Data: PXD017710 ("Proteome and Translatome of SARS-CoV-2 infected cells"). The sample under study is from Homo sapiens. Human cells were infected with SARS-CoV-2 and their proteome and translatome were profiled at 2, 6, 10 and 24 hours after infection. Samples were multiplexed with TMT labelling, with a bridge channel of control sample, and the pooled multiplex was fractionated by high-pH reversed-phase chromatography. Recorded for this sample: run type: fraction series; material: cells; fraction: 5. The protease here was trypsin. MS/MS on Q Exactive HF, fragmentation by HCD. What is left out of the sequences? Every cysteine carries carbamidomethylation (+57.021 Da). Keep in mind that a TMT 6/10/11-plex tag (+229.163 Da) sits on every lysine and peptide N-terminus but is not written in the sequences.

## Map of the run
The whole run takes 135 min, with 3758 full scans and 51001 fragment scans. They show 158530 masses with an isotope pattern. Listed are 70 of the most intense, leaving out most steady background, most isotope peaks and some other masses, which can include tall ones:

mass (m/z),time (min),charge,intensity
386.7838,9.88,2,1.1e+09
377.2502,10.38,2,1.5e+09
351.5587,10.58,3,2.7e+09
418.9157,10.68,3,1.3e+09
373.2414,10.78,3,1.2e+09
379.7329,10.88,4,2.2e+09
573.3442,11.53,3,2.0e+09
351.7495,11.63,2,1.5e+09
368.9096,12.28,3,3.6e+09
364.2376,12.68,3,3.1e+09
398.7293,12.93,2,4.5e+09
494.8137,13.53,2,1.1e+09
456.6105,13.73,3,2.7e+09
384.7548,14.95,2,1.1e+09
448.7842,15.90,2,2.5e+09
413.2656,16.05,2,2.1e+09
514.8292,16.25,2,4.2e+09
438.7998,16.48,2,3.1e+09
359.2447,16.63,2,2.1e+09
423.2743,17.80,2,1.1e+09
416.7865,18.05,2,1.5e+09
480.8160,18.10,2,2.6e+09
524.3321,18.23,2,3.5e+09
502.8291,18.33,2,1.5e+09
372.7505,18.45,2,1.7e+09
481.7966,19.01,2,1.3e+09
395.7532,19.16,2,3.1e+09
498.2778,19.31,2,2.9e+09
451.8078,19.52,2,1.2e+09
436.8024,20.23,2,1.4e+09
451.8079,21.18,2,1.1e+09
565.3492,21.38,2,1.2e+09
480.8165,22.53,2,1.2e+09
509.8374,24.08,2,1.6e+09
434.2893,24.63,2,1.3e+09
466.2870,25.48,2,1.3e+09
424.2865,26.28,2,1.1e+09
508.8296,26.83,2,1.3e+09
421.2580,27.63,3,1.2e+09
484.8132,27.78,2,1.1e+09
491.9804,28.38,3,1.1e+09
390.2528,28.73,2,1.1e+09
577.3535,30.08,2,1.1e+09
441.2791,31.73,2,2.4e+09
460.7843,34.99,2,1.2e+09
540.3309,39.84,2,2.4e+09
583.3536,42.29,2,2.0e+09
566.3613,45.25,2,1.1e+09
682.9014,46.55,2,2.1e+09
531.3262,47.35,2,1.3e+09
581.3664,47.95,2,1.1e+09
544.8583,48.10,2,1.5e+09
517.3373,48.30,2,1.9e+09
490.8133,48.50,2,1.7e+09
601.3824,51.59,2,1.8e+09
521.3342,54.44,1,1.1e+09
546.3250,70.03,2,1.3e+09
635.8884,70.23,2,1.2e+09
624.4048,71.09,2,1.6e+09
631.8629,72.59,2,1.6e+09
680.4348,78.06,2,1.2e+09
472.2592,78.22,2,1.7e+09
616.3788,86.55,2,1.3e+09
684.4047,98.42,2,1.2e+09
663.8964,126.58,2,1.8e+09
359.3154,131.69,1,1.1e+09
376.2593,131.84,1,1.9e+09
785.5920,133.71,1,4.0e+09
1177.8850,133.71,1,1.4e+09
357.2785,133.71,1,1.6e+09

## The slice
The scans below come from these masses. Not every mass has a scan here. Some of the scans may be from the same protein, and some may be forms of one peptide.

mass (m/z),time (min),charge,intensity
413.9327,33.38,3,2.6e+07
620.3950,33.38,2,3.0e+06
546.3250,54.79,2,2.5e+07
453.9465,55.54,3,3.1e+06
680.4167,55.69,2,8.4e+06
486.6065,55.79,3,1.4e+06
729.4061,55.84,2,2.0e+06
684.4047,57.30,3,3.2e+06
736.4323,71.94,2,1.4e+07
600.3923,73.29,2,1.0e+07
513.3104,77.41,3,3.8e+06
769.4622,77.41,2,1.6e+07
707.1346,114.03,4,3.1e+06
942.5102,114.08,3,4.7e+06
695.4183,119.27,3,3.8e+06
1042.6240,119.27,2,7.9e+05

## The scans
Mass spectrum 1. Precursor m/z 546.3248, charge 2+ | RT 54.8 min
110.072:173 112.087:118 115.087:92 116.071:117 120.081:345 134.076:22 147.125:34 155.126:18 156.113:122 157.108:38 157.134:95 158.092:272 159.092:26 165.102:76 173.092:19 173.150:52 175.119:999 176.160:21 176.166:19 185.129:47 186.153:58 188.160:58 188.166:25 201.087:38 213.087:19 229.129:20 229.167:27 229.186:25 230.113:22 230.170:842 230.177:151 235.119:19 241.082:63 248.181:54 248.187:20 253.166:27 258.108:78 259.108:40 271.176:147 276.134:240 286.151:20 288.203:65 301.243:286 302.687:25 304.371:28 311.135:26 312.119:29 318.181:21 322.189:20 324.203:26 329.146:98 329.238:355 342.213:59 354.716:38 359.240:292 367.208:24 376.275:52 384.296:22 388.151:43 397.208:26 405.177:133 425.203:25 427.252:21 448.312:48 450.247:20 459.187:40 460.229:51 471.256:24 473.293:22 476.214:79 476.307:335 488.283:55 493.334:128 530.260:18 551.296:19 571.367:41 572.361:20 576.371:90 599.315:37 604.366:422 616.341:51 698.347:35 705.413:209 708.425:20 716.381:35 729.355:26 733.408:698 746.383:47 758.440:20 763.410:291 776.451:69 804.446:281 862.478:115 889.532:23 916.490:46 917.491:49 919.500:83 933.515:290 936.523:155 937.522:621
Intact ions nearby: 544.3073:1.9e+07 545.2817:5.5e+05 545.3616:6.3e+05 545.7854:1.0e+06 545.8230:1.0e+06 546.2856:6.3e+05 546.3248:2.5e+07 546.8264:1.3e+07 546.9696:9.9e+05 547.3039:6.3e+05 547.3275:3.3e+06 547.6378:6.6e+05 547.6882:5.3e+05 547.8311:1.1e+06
Ions assigned:
imm R-NH3: 112.087
imm F: 120.081
y1-H2O: 157.108
internal-AL-CO: 157.134
y1-NH3: 158.092
internal-EA-CO: 173.092
y1: 175.119
internal-AL: 185.129
internal-EA: 201.087
internal-QE-CO: 230.113
whole tag: 230.170
internal-QE: 258.108
y2-NH3: 271.176
internal-FQ: 276.134
y2: 288.203
a1: 301.243
internal-QEA-H2O: 311.135
internal-QEA: 329.146
b1: 329.238
y3-NH3: 342.213
y3: 359.240
internal-FQE: 405.177
a2: 448.312
y4-NH3: 471.256
internal-FQEA: 476.214
b2: 476.307
y4: 488.283
a3: 576.371
y5-NH3: 599.315
b3: 604.366
y5: 616.341
a4: 705.413
b4-NH3: 716.381
b4: 733.408
y6-NH3: 746.383
y6: 763.410
a5: 776.451
b5: 804.446
Likeliest peptide: VFQEALR (secure)
From: Protein unc-45 homolog A (UNC45A, Q9H3U1)

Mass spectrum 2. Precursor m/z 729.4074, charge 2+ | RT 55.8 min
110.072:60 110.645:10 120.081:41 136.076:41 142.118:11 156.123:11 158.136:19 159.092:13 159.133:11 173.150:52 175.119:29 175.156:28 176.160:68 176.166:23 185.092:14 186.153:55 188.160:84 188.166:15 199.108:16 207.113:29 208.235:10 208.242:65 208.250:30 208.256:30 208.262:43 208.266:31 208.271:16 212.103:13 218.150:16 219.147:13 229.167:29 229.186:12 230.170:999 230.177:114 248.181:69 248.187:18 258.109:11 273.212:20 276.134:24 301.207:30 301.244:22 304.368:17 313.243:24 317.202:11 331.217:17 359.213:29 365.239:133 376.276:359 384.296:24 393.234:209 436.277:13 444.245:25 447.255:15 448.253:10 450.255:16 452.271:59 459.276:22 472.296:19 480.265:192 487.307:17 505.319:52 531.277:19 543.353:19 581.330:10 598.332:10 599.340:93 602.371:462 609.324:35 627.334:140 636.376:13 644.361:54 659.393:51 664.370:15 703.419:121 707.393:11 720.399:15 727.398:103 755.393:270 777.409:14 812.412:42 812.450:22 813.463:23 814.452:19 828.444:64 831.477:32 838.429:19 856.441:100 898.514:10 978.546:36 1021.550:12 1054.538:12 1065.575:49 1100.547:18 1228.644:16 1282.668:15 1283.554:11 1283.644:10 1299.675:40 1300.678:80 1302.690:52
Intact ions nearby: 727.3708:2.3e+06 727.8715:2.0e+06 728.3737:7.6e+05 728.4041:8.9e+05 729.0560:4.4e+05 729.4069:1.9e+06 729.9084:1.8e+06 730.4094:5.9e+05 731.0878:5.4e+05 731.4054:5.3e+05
Ions assigned:
imm F: 120.081
imm Y: 136.076
internal-TP: 199.108
whole tag: 230.170
internal-FQ: 276.134
a1: 365.239
y1: 376.276
b1: 393.234
a2: 452.271
b2: 480.265
y2-H2O: 487.307
y2: 505.319
a3: 599.340
y3: 602.371
b3-H2O: 609.324
b3: 627.334
y4: 703.419
p-H2O^2: 720.399
a4: 727.398
b4: 755.393
y5-H2O: 813.463
y5-NH3: 814.452
a5: 828.444
y5: 831.477
b5-H2O: 838.429
b5: 856.441
y6: 978.546
y7: 1065.575
Likeliest peptide: YSFQTPEK (secure)
From: Serine/threonine-protein kinase Sgk2 (SGK2, Q9HBY8)

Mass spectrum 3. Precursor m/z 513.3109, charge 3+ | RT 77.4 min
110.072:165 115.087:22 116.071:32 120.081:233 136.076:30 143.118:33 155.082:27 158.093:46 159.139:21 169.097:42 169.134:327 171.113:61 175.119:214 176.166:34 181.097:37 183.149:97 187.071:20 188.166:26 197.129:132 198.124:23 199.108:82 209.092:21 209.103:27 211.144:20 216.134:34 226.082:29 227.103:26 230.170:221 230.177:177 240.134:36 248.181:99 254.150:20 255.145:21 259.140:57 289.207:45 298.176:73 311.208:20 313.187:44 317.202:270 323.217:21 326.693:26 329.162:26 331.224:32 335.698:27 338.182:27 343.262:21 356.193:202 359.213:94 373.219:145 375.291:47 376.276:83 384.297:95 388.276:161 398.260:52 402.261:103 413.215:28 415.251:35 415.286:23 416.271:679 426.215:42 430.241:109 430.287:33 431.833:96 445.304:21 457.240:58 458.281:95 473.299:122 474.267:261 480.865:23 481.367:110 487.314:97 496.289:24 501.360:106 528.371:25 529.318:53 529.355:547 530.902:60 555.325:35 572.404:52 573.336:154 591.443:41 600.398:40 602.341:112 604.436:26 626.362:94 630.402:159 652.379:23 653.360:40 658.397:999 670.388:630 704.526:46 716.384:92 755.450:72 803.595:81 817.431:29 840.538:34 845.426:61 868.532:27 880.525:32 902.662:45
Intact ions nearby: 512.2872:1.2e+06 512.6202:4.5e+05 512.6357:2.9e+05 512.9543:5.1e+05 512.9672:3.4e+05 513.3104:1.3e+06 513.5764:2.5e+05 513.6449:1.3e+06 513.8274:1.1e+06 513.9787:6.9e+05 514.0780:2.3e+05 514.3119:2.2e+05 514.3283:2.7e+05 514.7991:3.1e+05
Ions assigned:
y1-NH3: 158.093
internal-PV-CO: 169.134
internal-TP-CO: 171.113
y1: 175.119
internal-TP-H2O: 181.097
internal-PL-CO: 183.149
internal-PV: 197.129
internal-TP: 199.108
internal-EP-H2O: 209.092
internal-PL: 211.144
internal-EP: 227.103
whole tag: 230.170
y2-NH3: 259.140
a1: 289.207
internal-PVT: 298.176
b1: 317.202
y6-H2O^2: 326.693
y6^2: 335.698
y3-NH3: 356.193
y3: 373.219
a2: 388.276
b2-H2O: 398.260
b2: 416.271
y4-NH3: 457.240
y4: 474.267
a3: 501.360
b3: 529.355
y5-H2O: 555.325
y5: 573.336
a4: 630.402
y6-H2O: 652.379
y6-NH3: 653.360
b4: 658.397
y6: 670.388
b5: 755.450
a6: 840.538
b6: 868.532
y8: 880.525
Likeliest peptide: SVIEPLPVTPTR (secure)
From: Serine/threonine-protein kinase PAK 1 (PAK1, Q13153)

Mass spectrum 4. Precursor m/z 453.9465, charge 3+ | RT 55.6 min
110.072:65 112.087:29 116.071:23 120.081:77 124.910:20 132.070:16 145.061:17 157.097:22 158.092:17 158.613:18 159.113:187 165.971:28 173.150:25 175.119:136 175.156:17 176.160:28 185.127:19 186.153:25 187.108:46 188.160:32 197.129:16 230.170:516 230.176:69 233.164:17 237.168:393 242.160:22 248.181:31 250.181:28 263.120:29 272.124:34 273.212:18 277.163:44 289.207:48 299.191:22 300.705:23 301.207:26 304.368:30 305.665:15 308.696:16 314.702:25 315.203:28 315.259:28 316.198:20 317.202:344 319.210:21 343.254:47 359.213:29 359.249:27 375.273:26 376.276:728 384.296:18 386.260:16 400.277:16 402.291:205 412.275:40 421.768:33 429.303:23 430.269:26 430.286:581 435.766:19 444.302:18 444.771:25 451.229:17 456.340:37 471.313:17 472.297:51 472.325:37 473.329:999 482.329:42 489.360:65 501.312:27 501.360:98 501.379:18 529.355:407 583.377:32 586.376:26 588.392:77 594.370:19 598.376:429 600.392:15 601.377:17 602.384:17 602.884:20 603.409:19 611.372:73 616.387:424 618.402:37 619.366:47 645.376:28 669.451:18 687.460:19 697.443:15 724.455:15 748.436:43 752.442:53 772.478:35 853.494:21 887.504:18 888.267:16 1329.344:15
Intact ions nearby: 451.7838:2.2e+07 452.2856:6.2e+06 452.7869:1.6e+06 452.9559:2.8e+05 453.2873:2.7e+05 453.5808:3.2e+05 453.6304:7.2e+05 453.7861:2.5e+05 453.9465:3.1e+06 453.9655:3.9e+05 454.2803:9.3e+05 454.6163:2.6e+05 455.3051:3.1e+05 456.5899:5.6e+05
Ions assigned:
internal-VG: 157.097
internal-VS-CO: 159.113
internal-VS: 187.108
whole tag: 230.170
y2^2: 237.168
internal-VGD: 272.124
a1: 289.207
b1: 317.202
y1-NH3: 359.249
y1: 376.276
a2: 402.291
b2-H2O: 412.275
b2: 430.286
y2: 473.329
a3: 501.360
b3: 529.355
a4: 588.392
b4-H2O: 598.376
b4: 616.387
y4: 645.376
b5-H2O: 697.443
b6: 772.478
b7: 887.504
Likeliest peptide: SIVSVGDPK (secure)
From: Serine/threonine-protein kinase PAK 1 (PAK1, Q13153) (or a close relative)

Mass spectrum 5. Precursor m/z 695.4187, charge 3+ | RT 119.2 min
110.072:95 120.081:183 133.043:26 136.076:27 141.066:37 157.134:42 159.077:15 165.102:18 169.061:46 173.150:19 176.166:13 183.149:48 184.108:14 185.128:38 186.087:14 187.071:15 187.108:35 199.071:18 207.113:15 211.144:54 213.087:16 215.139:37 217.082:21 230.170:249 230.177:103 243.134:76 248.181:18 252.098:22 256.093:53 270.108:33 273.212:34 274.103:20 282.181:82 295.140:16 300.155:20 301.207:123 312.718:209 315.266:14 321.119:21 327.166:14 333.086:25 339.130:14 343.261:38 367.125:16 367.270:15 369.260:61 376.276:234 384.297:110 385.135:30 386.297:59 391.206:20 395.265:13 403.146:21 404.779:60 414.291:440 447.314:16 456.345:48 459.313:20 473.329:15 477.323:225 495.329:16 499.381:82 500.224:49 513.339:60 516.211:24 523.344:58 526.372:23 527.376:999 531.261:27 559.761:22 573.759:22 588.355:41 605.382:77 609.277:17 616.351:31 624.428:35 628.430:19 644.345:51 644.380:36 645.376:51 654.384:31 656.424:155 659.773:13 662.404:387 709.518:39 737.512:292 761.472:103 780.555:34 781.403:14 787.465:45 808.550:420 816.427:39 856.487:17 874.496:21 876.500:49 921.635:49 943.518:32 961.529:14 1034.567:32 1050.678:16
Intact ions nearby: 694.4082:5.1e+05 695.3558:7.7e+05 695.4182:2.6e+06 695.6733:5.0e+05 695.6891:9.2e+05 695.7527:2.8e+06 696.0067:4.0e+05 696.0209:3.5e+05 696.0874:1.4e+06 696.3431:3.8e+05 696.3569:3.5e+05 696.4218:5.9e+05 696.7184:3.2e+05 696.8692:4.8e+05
Ions assigned:
internal-GT-H2O: 141.066
internal-LA-CO: 157.134
internal-GT: 159.077
internal-EG-H2O: 169.061
internal-IP-CO: 183.149
internal-LA: 185.128
internal-GQ: 186.087
internal-EG: 187.071
internal-TD-H2O: 199.071
internal-IP: 211.144
internal-LE-CO: 215.139
internal-TD: 217.082
whole tag: 230.170
internal-LE: 243.134
internal-GTD-H2O: 256.093
a1: 273.212
internal-GTD: 274.103
internal-PLA: 282.181
internal-LEG: 300.155
b1: 301.207
y1: 376.276
a2: 386.297
internal-IPLA: 395.265
internal-EGTD: 403.146
b2: 414.291
y2-H2O: 459.313
y2: 477.323
a3: 499.381
b3: 527.376
y3-NH3: 588.355
y3: 605.382
b4: 624.428
y4-NH3: 645.376
y4: 662.404
a5: 709.518
b5: 737.512
y5: 761.472
a6: 780.555
b6: 808.550
y6: 876.500
b7: 921.635
y8: 1034.567
b8: 1050.678
Likeliest peptide: ALIPLALEGTDVGQTK (secure)
From: Protein unc-45 homolog A (UNC45A, Q9H3U1)

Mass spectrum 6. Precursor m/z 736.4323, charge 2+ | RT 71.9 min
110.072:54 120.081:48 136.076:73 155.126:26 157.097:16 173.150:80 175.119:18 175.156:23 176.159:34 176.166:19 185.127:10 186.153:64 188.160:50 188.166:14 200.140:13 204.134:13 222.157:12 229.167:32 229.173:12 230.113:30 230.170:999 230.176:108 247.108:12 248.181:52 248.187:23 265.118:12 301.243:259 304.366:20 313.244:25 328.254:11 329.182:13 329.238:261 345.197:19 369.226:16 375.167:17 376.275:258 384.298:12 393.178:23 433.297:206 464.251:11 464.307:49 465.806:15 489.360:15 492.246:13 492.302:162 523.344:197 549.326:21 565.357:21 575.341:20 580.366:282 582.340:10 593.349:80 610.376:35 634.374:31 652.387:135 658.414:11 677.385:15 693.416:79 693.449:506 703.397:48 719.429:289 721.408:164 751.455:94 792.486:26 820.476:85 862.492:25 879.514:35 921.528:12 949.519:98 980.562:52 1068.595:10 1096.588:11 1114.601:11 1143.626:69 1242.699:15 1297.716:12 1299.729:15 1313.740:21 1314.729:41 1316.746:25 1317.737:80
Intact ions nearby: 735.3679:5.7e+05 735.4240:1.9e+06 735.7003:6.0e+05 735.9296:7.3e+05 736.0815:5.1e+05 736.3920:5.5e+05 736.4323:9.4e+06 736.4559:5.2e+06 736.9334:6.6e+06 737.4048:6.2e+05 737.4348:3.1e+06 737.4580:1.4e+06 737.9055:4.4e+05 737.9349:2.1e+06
Ions assigned:
imm F: 120.081
imm Y: 136.076
whole tag: 230.170
a1: 301.243
internal-TQV: 329.182
b1: 329.238
internal-YTQ-H2O: 375.167
y1: 376.275
internal-YTQ: 393.178
a2: 464.307
internal-YTQV: 492.246
b2: 492.302
y2: 523.344
a3: 565.357
b3-H2O: 575.341
b3: 593.349
y3-H2O: 634.374
y3: 652.387
a4: 693.416
b4-H2O: 703.397
b4: 721.408
y4: 751.455
a5: 792.486
b5: 820.476
y5-NH3: 862.492
y5: 879.514
a6: 921.528
b6: 949.519
y6: 980.562
a7: 1068.595
b7: 1096.588
y7: 1143.626
Likeliest peptide: VYTQVEFK (secure)
From: Large ribosomal subunit protein mL40 (MRPL40, Q9NQ50)

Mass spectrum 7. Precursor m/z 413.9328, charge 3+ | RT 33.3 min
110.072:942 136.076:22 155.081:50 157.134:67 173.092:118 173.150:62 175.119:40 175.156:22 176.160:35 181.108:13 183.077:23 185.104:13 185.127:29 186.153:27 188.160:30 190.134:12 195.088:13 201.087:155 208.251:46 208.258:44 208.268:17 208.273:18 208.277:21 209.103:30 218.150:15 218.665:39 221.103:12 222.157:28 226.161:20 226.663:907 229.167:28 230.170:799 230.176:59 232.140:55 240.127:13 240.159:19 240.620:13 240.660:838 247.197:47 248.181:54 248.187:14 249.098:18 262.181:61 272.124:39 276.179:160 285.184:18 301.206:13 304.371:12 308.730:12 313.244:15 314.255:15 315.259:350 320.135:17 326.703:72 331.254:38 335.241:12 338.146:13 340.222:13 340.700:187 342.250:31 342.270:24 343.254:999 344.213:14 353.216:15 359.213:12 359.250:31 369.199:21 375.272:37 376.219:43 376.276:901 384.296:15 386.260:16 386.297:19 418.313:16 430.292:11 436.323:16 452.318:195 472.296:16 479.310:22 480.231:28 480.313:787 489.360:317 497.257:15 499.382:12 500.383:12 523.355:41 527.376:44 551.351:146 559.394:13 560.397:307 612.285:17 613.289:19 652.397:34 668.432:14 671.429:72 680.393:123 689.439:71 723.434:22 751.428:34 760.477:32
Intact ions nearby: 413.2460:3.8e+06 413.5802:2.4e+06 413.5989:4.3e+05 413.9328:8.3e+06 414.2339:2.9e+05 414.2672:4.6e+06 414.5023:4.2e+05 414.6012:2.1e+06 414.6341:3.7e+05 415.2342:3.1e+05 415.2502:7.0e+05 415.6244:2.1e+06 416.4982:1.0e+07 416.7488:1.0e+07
Ions assigned:
imm H: 110.072
internal-AI-CO: 157.134
internal-AE-CO: 173.092
internal-HA-CO: 181.108
internal-AE-H2O: 183.077
internal-AI: 185.127
internal-AE: 201.087
internal-HA: 209.103
whole tag: 230.170
b2^2: 240.660
internal-AEA: 272.124
b3^2: 276.179
a1: 315.259
internal-HAE-H2O: 320.135
internal-HAE: 338.146
b4^2: 340.700
b1: 343.254
y1-NH3: 359.250
b5^2: 376.219
y1: 376.276
a2: 452.318
b2: 480.313
y2: 489.360
a3: 523.355
b3: 551.351
y3: 560.397
a4: 652.397
y4-H2O: 671.429
b4: 680.393
y4: 689.439
a5: 723.434
b5: 751.428
y5: 760.477
Likeliest peptide: LHAEAIK (secure)
From: Large ribosomal subunit protein mL40 (MRPL40, Q9NQ50)
Further peaks fit a co-eluting peptide: IALVDQHGR, 3+, precursor 413.25. Ions: y1 175.119, y2 232.140, y3 369.199, y4 497.257, b3 527.376, y5 612.285

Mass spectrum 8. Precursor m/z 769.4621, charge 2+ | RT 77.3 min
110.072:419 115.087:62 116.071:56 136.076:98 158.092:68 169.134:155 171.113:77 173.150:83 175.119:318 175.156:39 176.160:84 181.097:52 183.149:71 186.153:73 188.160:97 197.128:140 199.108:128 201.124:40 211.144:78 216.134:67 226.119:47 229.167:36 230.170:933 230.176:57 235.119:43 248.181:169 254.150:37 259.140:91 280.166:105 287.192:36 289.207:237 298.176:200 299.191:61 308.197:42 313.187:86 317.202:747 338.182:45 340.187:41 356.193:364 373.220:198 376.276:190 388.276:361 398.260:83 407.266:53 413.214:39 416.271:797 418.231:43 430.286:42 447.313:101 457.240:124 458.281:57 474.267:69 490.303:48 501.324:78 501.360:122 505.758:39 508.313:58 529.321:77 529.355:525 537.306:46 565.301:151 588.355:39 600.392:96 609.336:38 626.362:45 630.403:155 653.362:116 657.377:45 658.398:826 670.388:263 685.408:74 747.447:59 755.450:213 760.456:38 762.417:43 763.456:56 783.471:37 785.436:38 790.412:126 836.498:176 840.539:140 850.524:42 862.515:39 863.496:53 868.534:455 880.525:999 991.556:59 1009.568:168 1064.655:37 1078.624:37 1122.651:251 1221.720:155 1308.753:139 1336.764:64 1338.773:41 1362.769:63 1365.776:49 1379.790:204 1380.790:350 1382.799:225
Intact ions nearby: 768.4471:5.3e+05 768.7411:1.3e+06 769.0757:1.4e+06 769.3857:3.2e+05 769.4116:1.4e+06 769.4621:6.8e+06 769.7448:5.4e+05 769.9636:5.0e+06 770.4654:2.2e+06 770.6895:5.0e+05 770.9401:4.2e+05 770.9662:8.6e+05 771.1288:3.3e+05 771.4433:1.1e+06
The same neutral mass as scan 3, in a different charge state and at about the same time. The peaks in common include scan 3's b4, b5, b6, y1, y3, y4, y6 and y8.
Ions assigned:
y1-NH3: 158.092
internal-PV-CO: 169.134
internal-TP-CO: 171.113
y1: 175.119
internal-TP-H2O: 181.097
internal-PL-CO: 183.149
internal-PV: 197.128
internal-TP: 199.108
internal-VT: 201.124
internal-PL: 211.144
whole tag: 230.170
y2-NH3: 259.140
internal-PVT-H2O: 280.166
a1: 289.207
internal-PVT: 298.176
internal-PLP: 308.197
b1: 317.202
internal-IEP: 340.187
y3-NH3: 356.193
y3: 373.220
a2: 388.276
b2-H2O: 398.260
internal-PLPV: 407.266
b2: 416.271
y4-NH3: 457.240
y4: 474.267
a3: 501.360
internal-PLPVT: 508.313
b3: 529.355
a4: 630.403
y6-NH3: 653.362
b4: 658.398
y6: 670.388
b5: 755.450
p-H2O^2: 760.456
y7: 783.471
a6: 840.539
b6-H2O: 850.524
y8-H2O: 862.515
y8-NH3: 863.496
b6: 868.534
y8: 880.525
y9-H2O: 991.556
y9: 1009.568
b8: 1064.655
y10: 1122.651
y11: 1221.720
Likeliest peptide: SVIEPLPVTPTR (secure)
From: Serine/threonine-protein kinase PAK 1 (PAK1, Q13153)

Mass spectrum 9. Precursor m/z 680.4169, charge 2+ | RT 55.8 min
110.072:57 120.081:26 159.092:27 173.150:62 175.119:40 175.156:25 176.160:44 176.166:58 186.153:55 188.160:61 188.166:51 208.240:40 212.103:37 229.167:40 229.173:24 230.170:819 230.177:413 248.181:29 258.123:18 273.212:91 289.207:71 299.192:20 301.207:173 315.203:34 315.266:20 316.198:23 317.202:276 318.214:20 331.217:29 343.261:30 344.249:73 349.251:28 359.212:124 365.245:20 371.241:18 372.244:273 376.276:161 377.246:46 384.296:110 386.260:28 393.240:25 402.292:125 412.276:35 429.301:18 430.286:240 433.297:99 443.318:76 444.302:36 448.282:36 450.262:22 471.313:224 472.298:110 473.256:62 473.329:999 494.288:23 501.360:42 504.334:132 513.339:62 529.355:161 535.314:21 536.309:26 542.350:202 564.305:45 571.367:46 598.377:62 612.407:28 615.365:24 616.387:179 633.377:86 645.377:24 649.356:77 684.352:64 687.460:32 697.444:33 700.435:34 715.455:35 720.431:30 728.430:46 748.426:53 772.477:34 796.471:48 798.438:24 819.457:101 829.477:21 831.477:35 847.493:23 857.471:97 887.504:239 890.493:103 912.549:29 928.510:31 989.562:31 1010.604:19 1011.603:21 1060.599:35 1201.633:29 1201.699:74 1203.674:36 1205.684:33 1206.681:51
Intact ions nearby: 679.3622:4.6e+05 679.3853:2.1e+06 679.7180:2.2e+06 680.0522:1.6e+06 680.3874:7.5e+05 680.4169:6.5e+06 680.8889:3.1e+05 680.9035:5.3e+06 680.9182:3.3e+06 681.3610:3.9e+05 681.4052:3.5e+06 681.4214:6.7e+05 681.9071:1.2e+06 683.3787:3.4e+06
The same neutral mass as scan 4, in a different charge state and at about the same time. The peaks in common include that scan's b2, b3, b4, b6, b7, y1, y2 and y4.
Ions assigned:
whole tag: 230.170
a1: 289.207
b1: 317.202
y1: 376.276
a2: 402.292
b2-H2O: 412.276
b2: 430.286
y2: 473.329
a3: 501.360
b3: 529.355
b4-H2O: 598.377
b4: 616.387
y4: 645.377
a5: 687.460
b5-H2O: 697.444
b5: 715.455
b6: 772.477
y6: 831.477
b7: 887.504
Likeliest peptide: SIVSVGDPK (secure)
From: Serine/threonine-protein kinase PAK 1 (PAK1, Q13153) (or a close relative)
Further peaks fit a co-eluting peptide: QIAWEQK, 2+, precursor 680.90. Ions: b2 471.313, y2 504.334, b3 542.350, y3 633.377, b4 728.430, y4 819.457, b5 857.471, y5 890.493

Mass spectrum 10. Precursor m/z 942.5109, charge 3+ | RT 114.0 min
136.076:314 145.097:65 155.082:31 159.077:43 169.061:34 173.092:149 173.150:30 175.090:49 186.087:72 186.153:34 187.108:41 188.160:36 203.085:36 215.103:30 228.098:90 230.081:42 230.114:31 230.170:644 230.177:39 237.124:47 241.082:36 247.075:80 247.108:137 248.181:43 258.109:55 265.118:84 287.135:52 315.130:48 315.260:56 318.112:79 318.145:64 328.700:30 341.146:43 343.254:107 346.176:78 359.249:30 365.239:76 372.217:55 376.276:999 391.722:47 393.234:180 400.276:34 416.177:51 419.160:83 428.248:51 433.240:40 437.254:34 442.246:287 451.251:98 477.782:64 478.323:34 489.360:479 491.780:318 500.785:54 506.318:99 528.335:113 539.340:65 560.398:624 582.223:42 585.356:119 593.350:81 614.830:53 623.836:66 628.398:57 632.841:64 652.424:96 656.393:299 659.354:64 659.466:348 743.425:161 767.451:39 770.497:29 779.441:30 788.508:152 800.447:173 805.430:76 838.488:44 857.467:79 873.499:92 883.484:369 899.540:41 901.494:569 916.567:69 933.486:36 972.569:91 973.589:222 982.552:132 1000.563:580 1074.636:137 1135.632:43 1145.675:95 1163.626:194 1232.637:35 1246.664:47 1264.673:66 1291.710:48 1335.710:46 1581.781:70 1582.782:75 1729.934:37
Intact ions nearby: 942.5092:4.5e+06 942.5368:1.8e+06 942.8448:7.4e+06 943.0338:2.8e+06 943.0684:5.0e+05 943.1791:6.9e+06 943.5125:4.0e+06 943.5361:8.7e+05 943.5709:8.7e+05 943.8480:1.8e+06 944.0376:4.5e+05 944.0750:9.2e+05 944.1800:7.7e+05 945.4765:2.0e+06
Ions assigned:
imm Y: 136.076
internal-TA-CO: 145.097
internal-TA-H2O: 155.082
internal-AS: 159.077
internal-TA: 173.092
internal-AM-CO: 175.090
internal-GQ: 186.087
internal-DV-CO: 187.108
internal-AM: 203.085
internal-DV: 215.103
internal-ATG: 230.114
whole tag: 230.170
internal-YT-CO: 237.124
internal-MD: 247.075
internal-YT-H2O: 247.108
internal-QE: 258.109
internal-YT: 265.118
internal-TGQ: 287.135
internal-GQE: 315.130
a1: 315.260
internal-AMD: 318.112
b1: 343.254
y1-NH3: 359.249
y1: 376.276
b2: 400.276
internal-TGQE: 416.177
internal-TAMD: 419.160
y2: 489.360
b3: 528.335
y3: 560.398
b4: 585.356
a5: 628.398
b5: 656.393
y4: 659.466
b6: 743.425
y5-H2O: 770.497
y5: 788.508
b7: 800.447
a8: 873.499
b8-H2O: 883.484
y6-NH3: 899.540
b8: 901.494
y6: 916.567
a9: 972.569
y7: 973.589
b9-H2O: 982.552
b9: 1000.563
y8: 1074.636
a10: 1135.632
y9: 1145.675
b10: 1163.626
b11-H2O: 1246.664
b11: 1264.673
b12: 1335.710
b14: 1581.781
b14 iso1: 1582.782
Likeliest peptide: IGQGASGTVYTAMDVATGQEVAIK (secure)
From: Serine/threonine-protein kinase PAK 1 (PAK1, Q13153)
Further peaks fit a co-eluting peptide: YISPDQLADLYK, 2+, precursor 942.53. Ions: b2 506.318, y2 539.340, b3 593.350, y3 652.424, y4 767.451, b5 805.430, y5 838.488, b6 933.486, b9 1232.637, y9 1291.710

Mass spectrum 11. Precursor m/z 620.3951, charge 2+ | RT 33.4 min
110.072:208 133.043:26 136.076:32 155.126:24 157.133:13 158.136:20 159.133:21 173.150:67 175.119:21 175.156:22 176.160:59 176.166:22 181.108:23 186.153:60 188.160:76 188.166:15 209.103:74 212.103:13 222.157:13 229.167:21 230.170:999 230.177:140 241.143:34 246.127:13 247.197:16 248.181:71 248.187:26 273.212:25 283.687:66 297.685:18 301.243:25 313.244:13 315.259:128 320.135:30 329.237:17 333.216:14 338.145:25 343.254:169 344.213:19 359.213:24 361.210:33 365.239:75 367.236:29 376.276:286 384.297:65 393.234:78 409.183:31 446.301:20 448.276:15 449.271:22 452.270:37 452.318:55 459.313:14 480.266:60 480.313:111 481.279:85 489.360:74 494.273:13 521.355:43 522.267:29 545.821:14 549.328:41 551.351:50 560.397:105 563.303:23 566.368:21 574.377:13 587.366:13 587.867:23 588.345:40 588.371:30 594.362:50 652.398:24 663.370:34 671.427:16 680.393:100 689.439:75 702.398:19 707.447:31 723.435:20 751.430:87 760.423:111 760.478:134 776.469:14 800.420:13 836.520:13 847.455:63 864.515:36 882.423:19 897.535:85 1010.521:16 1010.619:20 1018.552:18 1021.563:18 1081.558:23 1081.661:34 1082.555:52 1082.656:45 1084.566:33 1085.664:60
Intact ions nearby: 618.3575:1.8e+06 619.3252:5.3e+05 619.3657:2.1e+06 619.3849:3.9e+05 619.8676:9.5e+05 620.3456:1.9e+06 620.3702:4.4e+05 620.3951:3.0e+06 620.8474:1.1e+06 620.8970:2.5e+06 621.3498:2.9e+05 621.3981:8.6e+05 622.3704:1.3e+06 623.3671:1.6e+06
The same neutral mass as scan 7, at another charge and at about the same time. Recurring here: scan 7's b3, b4, b5, y1, y2, y3, y4 and y5.
Ions assigned:
imm H: 110.072
whole tag: 230.170
a1: 315.259
internal-HAE-H2O: 320.135
internal-HAE: 338.145
b1: 343.254
y1: 376.276
internal-HAEA: 409.183
y6^2: 449.271
a2: 452.318
b2: 480.313
y2: 489.360
b3: 551.351
y3: 560.397
a4: 652.398
y4-H2O: 671.427
b4: 680.393
y4: 689.439
a5: 723.435
b5: 751.430
y5: 760.478
a6: 836.520
b6: 864.515
y6: 897.535
Likeliest peptide: LHAEAIK (secure)
From: Large ribosomal subunit protein mL40 (MRPL40, Q9NQ50)

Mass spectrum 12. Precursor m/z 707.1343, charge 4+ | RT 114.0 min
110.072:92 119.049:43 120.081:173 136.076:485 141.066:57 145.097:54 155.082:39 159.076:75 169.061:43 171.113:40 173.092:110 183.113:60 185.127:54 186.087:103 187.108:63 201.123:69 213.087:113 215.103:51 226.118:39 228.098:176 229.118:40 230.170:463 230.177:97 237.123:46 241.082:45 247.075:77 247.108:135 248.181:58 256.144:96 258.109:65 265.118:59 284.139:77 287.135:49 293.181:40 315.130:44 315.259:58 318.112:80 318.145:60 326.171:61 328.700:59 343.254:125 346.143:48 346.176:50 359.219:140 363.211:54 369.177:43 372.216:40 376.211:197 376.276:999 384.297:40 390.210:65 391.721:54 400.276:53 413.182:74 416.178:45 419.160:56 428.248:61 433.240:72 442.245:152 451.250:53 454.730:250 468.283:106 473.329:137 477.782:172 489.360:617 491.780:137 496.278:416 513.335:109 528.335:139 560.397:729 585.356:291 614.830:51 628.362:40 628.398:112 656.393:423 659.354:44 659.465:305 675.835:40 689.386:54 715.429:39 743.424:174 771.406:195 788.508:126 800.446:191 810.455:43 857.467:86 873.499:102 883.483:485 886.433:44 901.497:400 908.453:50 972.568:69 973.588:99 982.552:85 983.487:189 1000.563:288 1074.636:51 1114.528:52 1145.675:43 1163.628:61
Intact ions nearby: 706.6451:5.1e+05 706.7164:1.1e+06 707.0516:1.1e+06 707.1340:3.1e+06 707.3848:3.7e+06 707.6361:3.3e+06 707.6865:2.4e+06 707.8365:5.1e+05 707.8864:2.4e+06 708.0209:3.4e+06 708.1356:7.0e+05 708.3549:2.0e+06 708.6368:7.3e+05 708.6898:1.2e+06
Same neutral mass as scan 10, in a different charge state and at about the same time. Shared peaks include that scan's y1, y2, y3, y4, y5, y7, y8 and y9.
Ions assigned:
imm Y: 136.076
internal-AS-H2O: 141.066
internal-TA-CO: 145.097
internal-TA-H2O: 155.082
internal-AS: 159.076
internal-VA: 171.113
internal-TA: 173.092
internal-TV-H2O: 183.113
internal-AI: 185.127
internal-GQ: 186.087
internal-DV-CO: 187.108
internal-TV: 201.123
internal-DV: 215.103
internal-EV: 229.118
whole tag: 230.170
internal-YT-CO: 237.123
internal-MD: 247.075
internal-YT-H2O: 247.108
internal-QE: 258.109
internal-YT: 265.118
internal-TGQ: 287.135
internal-GQE: 315.130
a1: 315.259
internal-AMD: 318.112
b1: 343.254
internal-MDV: 346.143
y1: 376.276
b2: 400.276
internal-TGQE: 416.178
internal-TAMD: 419.160
y2: 489.360
b3: 528.335
y3: 560.397
b4: 585.356
a5: 628.398
b5: 656.393
y4: 659.465
a6: 715.429
b6: 743.424
y5: 788.508
b7: 800.446
a8: 873.499
b8-H2O: 883.483
b8: 901.497
a9: 972.568
y7: 973.588
b9-H2O: 982.552
b9: 1000.563
y8: 1074.636
y9: 1145.675
b10: 1163.628
Likeliest peptide: IGQGASGTVYTAMDVATGQEVAIK (secure)
From: Serine/threonine-protein kinase PAK 1 (PAK1, Q13153)

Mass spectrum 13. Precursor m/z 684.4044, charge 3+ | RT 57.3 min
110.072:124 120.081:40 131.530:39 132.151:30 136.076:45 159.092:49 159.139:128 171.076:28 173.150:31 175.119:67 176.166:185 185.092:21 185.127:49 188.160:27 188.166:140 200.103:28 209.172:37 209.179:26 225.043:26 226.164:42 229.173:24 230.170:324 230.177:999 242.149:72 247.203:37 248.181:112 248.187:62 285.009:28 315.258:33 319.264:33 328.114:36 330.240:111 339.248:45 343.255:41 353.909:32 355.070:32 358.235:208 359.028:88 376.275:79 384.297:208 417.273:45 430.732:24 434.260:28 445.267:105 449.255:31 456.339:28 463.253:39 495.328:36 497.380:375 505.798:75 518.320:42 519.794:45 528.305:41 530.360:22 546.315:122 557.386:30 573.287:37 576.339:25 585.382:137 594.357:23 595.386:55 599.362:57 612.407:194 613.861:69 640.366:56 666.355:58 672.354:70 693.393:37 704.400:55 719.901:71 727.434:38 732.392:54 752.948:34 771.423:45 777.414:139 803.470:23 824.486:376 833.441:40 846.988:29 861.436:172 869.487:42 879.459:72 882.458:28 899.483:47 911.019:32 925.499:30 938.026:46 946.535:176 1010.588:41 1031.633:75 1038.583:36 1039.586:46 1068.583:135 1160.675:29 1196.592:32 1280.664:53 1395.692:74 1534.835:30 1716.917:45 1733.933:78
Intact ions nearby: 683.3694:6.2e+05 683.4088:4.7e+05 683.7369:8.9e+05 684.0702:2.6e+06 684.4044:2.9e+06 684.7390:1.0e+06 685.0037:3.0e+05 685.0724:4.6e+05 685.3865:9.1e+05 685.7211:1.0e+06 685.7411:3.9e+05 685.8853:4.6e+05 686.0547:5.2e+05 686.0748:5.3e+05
Ions assigned: none made
Likeliest peptide: no reliable match

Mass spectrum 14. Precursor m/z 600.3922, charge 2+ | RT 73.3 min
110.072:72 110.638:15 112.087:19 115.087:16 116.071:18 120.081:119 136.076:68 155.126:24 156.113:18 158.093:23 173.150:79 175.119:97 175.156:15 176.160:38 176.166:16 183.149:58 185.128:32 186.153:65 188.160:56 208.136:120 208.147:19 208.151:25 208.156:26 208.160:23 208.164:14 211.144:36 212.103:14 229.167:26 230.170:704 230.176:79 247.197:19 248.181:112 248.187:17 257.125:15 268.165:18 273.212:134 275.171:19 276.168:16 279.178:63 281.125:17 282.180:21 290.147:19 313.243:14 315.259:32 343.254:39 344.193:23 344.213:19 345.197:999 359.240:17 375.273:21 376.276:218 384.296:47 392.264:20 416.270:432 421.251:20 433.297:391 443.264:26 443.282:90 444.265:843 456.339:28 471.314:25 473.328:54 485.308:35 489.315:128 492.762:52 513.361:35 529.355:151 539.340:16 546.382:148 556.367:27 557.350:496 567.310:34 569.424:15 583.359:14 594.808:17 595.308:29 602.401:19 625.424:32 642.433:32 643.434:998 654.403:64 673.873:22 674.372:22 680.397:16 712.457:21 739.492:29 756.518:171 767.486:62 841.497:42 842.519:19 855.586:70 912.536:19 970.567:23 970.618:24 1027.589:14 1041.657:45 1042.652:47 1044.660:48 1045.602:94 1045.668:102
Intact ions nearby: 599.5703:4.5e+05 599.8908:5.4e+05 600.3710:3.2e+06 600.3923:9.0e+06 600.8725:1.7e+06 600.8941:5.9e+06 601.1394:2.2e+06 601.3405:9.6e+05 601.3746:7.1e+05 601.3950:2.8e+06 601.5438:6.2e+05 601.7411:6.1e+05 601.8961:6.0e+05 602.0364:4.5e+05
Ions assigned:
internal-LP-CO: 183.149
internal-LP: 211.144
whole tag: 230.170
internal-PLG: 268.165
b1: 345.197
y1: 376.276
a2: 416.270
y2: 433.297
b2: 444.265
a3: 529.355
b3-H2O: 539.340
y3: 546.382
b3: 557.350
y4-H2O: 625.424
y4: 643.434
b4: 654.403
y5-NH3: 739.492
y5: 756.518
b5: 767.486
y6: 855.586
Likeliest peptide: DVLPLGK (secure)
From: Mini-chromosome maintenance complex-binding protein (MCMBP, Q9BTE3)
Further peaks fit a co-eluting peptide: LQQLEALR, 2+, precursor 600.37. Ions: y1 175.119, y3 359.240, b2 471.314, b4 712.457, b5 841.497, b6 912.536

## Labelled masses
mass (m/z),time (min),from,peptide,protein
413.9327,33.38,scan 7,LHAEAIK,MRPL40
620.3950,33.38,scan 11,LHAEAIK,MRPL40
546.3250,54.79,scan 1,VFQEALR,UNC45A
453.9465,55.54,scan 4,SIVSVGDPK,PAK1 (or a close relative)
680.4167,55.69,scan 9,SIVSVGDPK,PAK1 (or a close relative)
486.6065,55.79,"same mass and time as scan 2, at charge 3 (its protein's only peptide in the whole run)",YSFQTPEK,SGK2 (rests on one peptide)
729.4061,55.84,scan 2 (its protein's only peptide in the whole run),YSFQTPEK,SGK2 (rests on one peptide)
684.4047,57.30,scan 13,not assigned,-
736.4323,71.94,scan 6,VYTQVEFK,MRPL40
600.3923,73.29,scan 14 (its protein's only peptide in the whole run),DVLPLGK,MCMBP (rests on one peptide)
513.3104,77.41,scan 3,SVIEPLPVTPTR,PAK1
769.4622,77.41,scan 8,SVIEPLPVTPTR,PAK1
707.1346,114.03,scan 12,IGQGASGTVYTAMDVATGQEVAIK,PAK1
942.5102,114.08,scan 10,IGQGASGTVYTAMDVATGQEVAIK,PAK1
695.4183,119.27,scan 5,ALIPLALEGTDVGQTK,UNC45A
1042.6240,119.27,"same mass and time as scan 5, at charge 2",ALIPLALEGTDVGQTK,UNC45A

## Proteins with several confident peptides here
- Scans 1 and 5: 2 peptides of Protein unc-45 homolog A (UNC45A, Q9H3U1). These scans cover residues 127-133 and 692-707 of its 944 residues.
- Scans 3, 4, 8, 9, 10 and 12: 3 peptides of Serine/threonine-protein kinase PAK 1 (PAK1, Q13153). These scans cover residues 204-215, 259-267 and 276-299 of its 545 residues. 1 of the peptides could also come from a close relative.
- Scans 6, 7 and 11: 2 peptides of Large ribosomal subunit protein mL40 (MRPL40, Q9NQ50). These scans cover residues 157-163 and 198-205 of its 206 residues.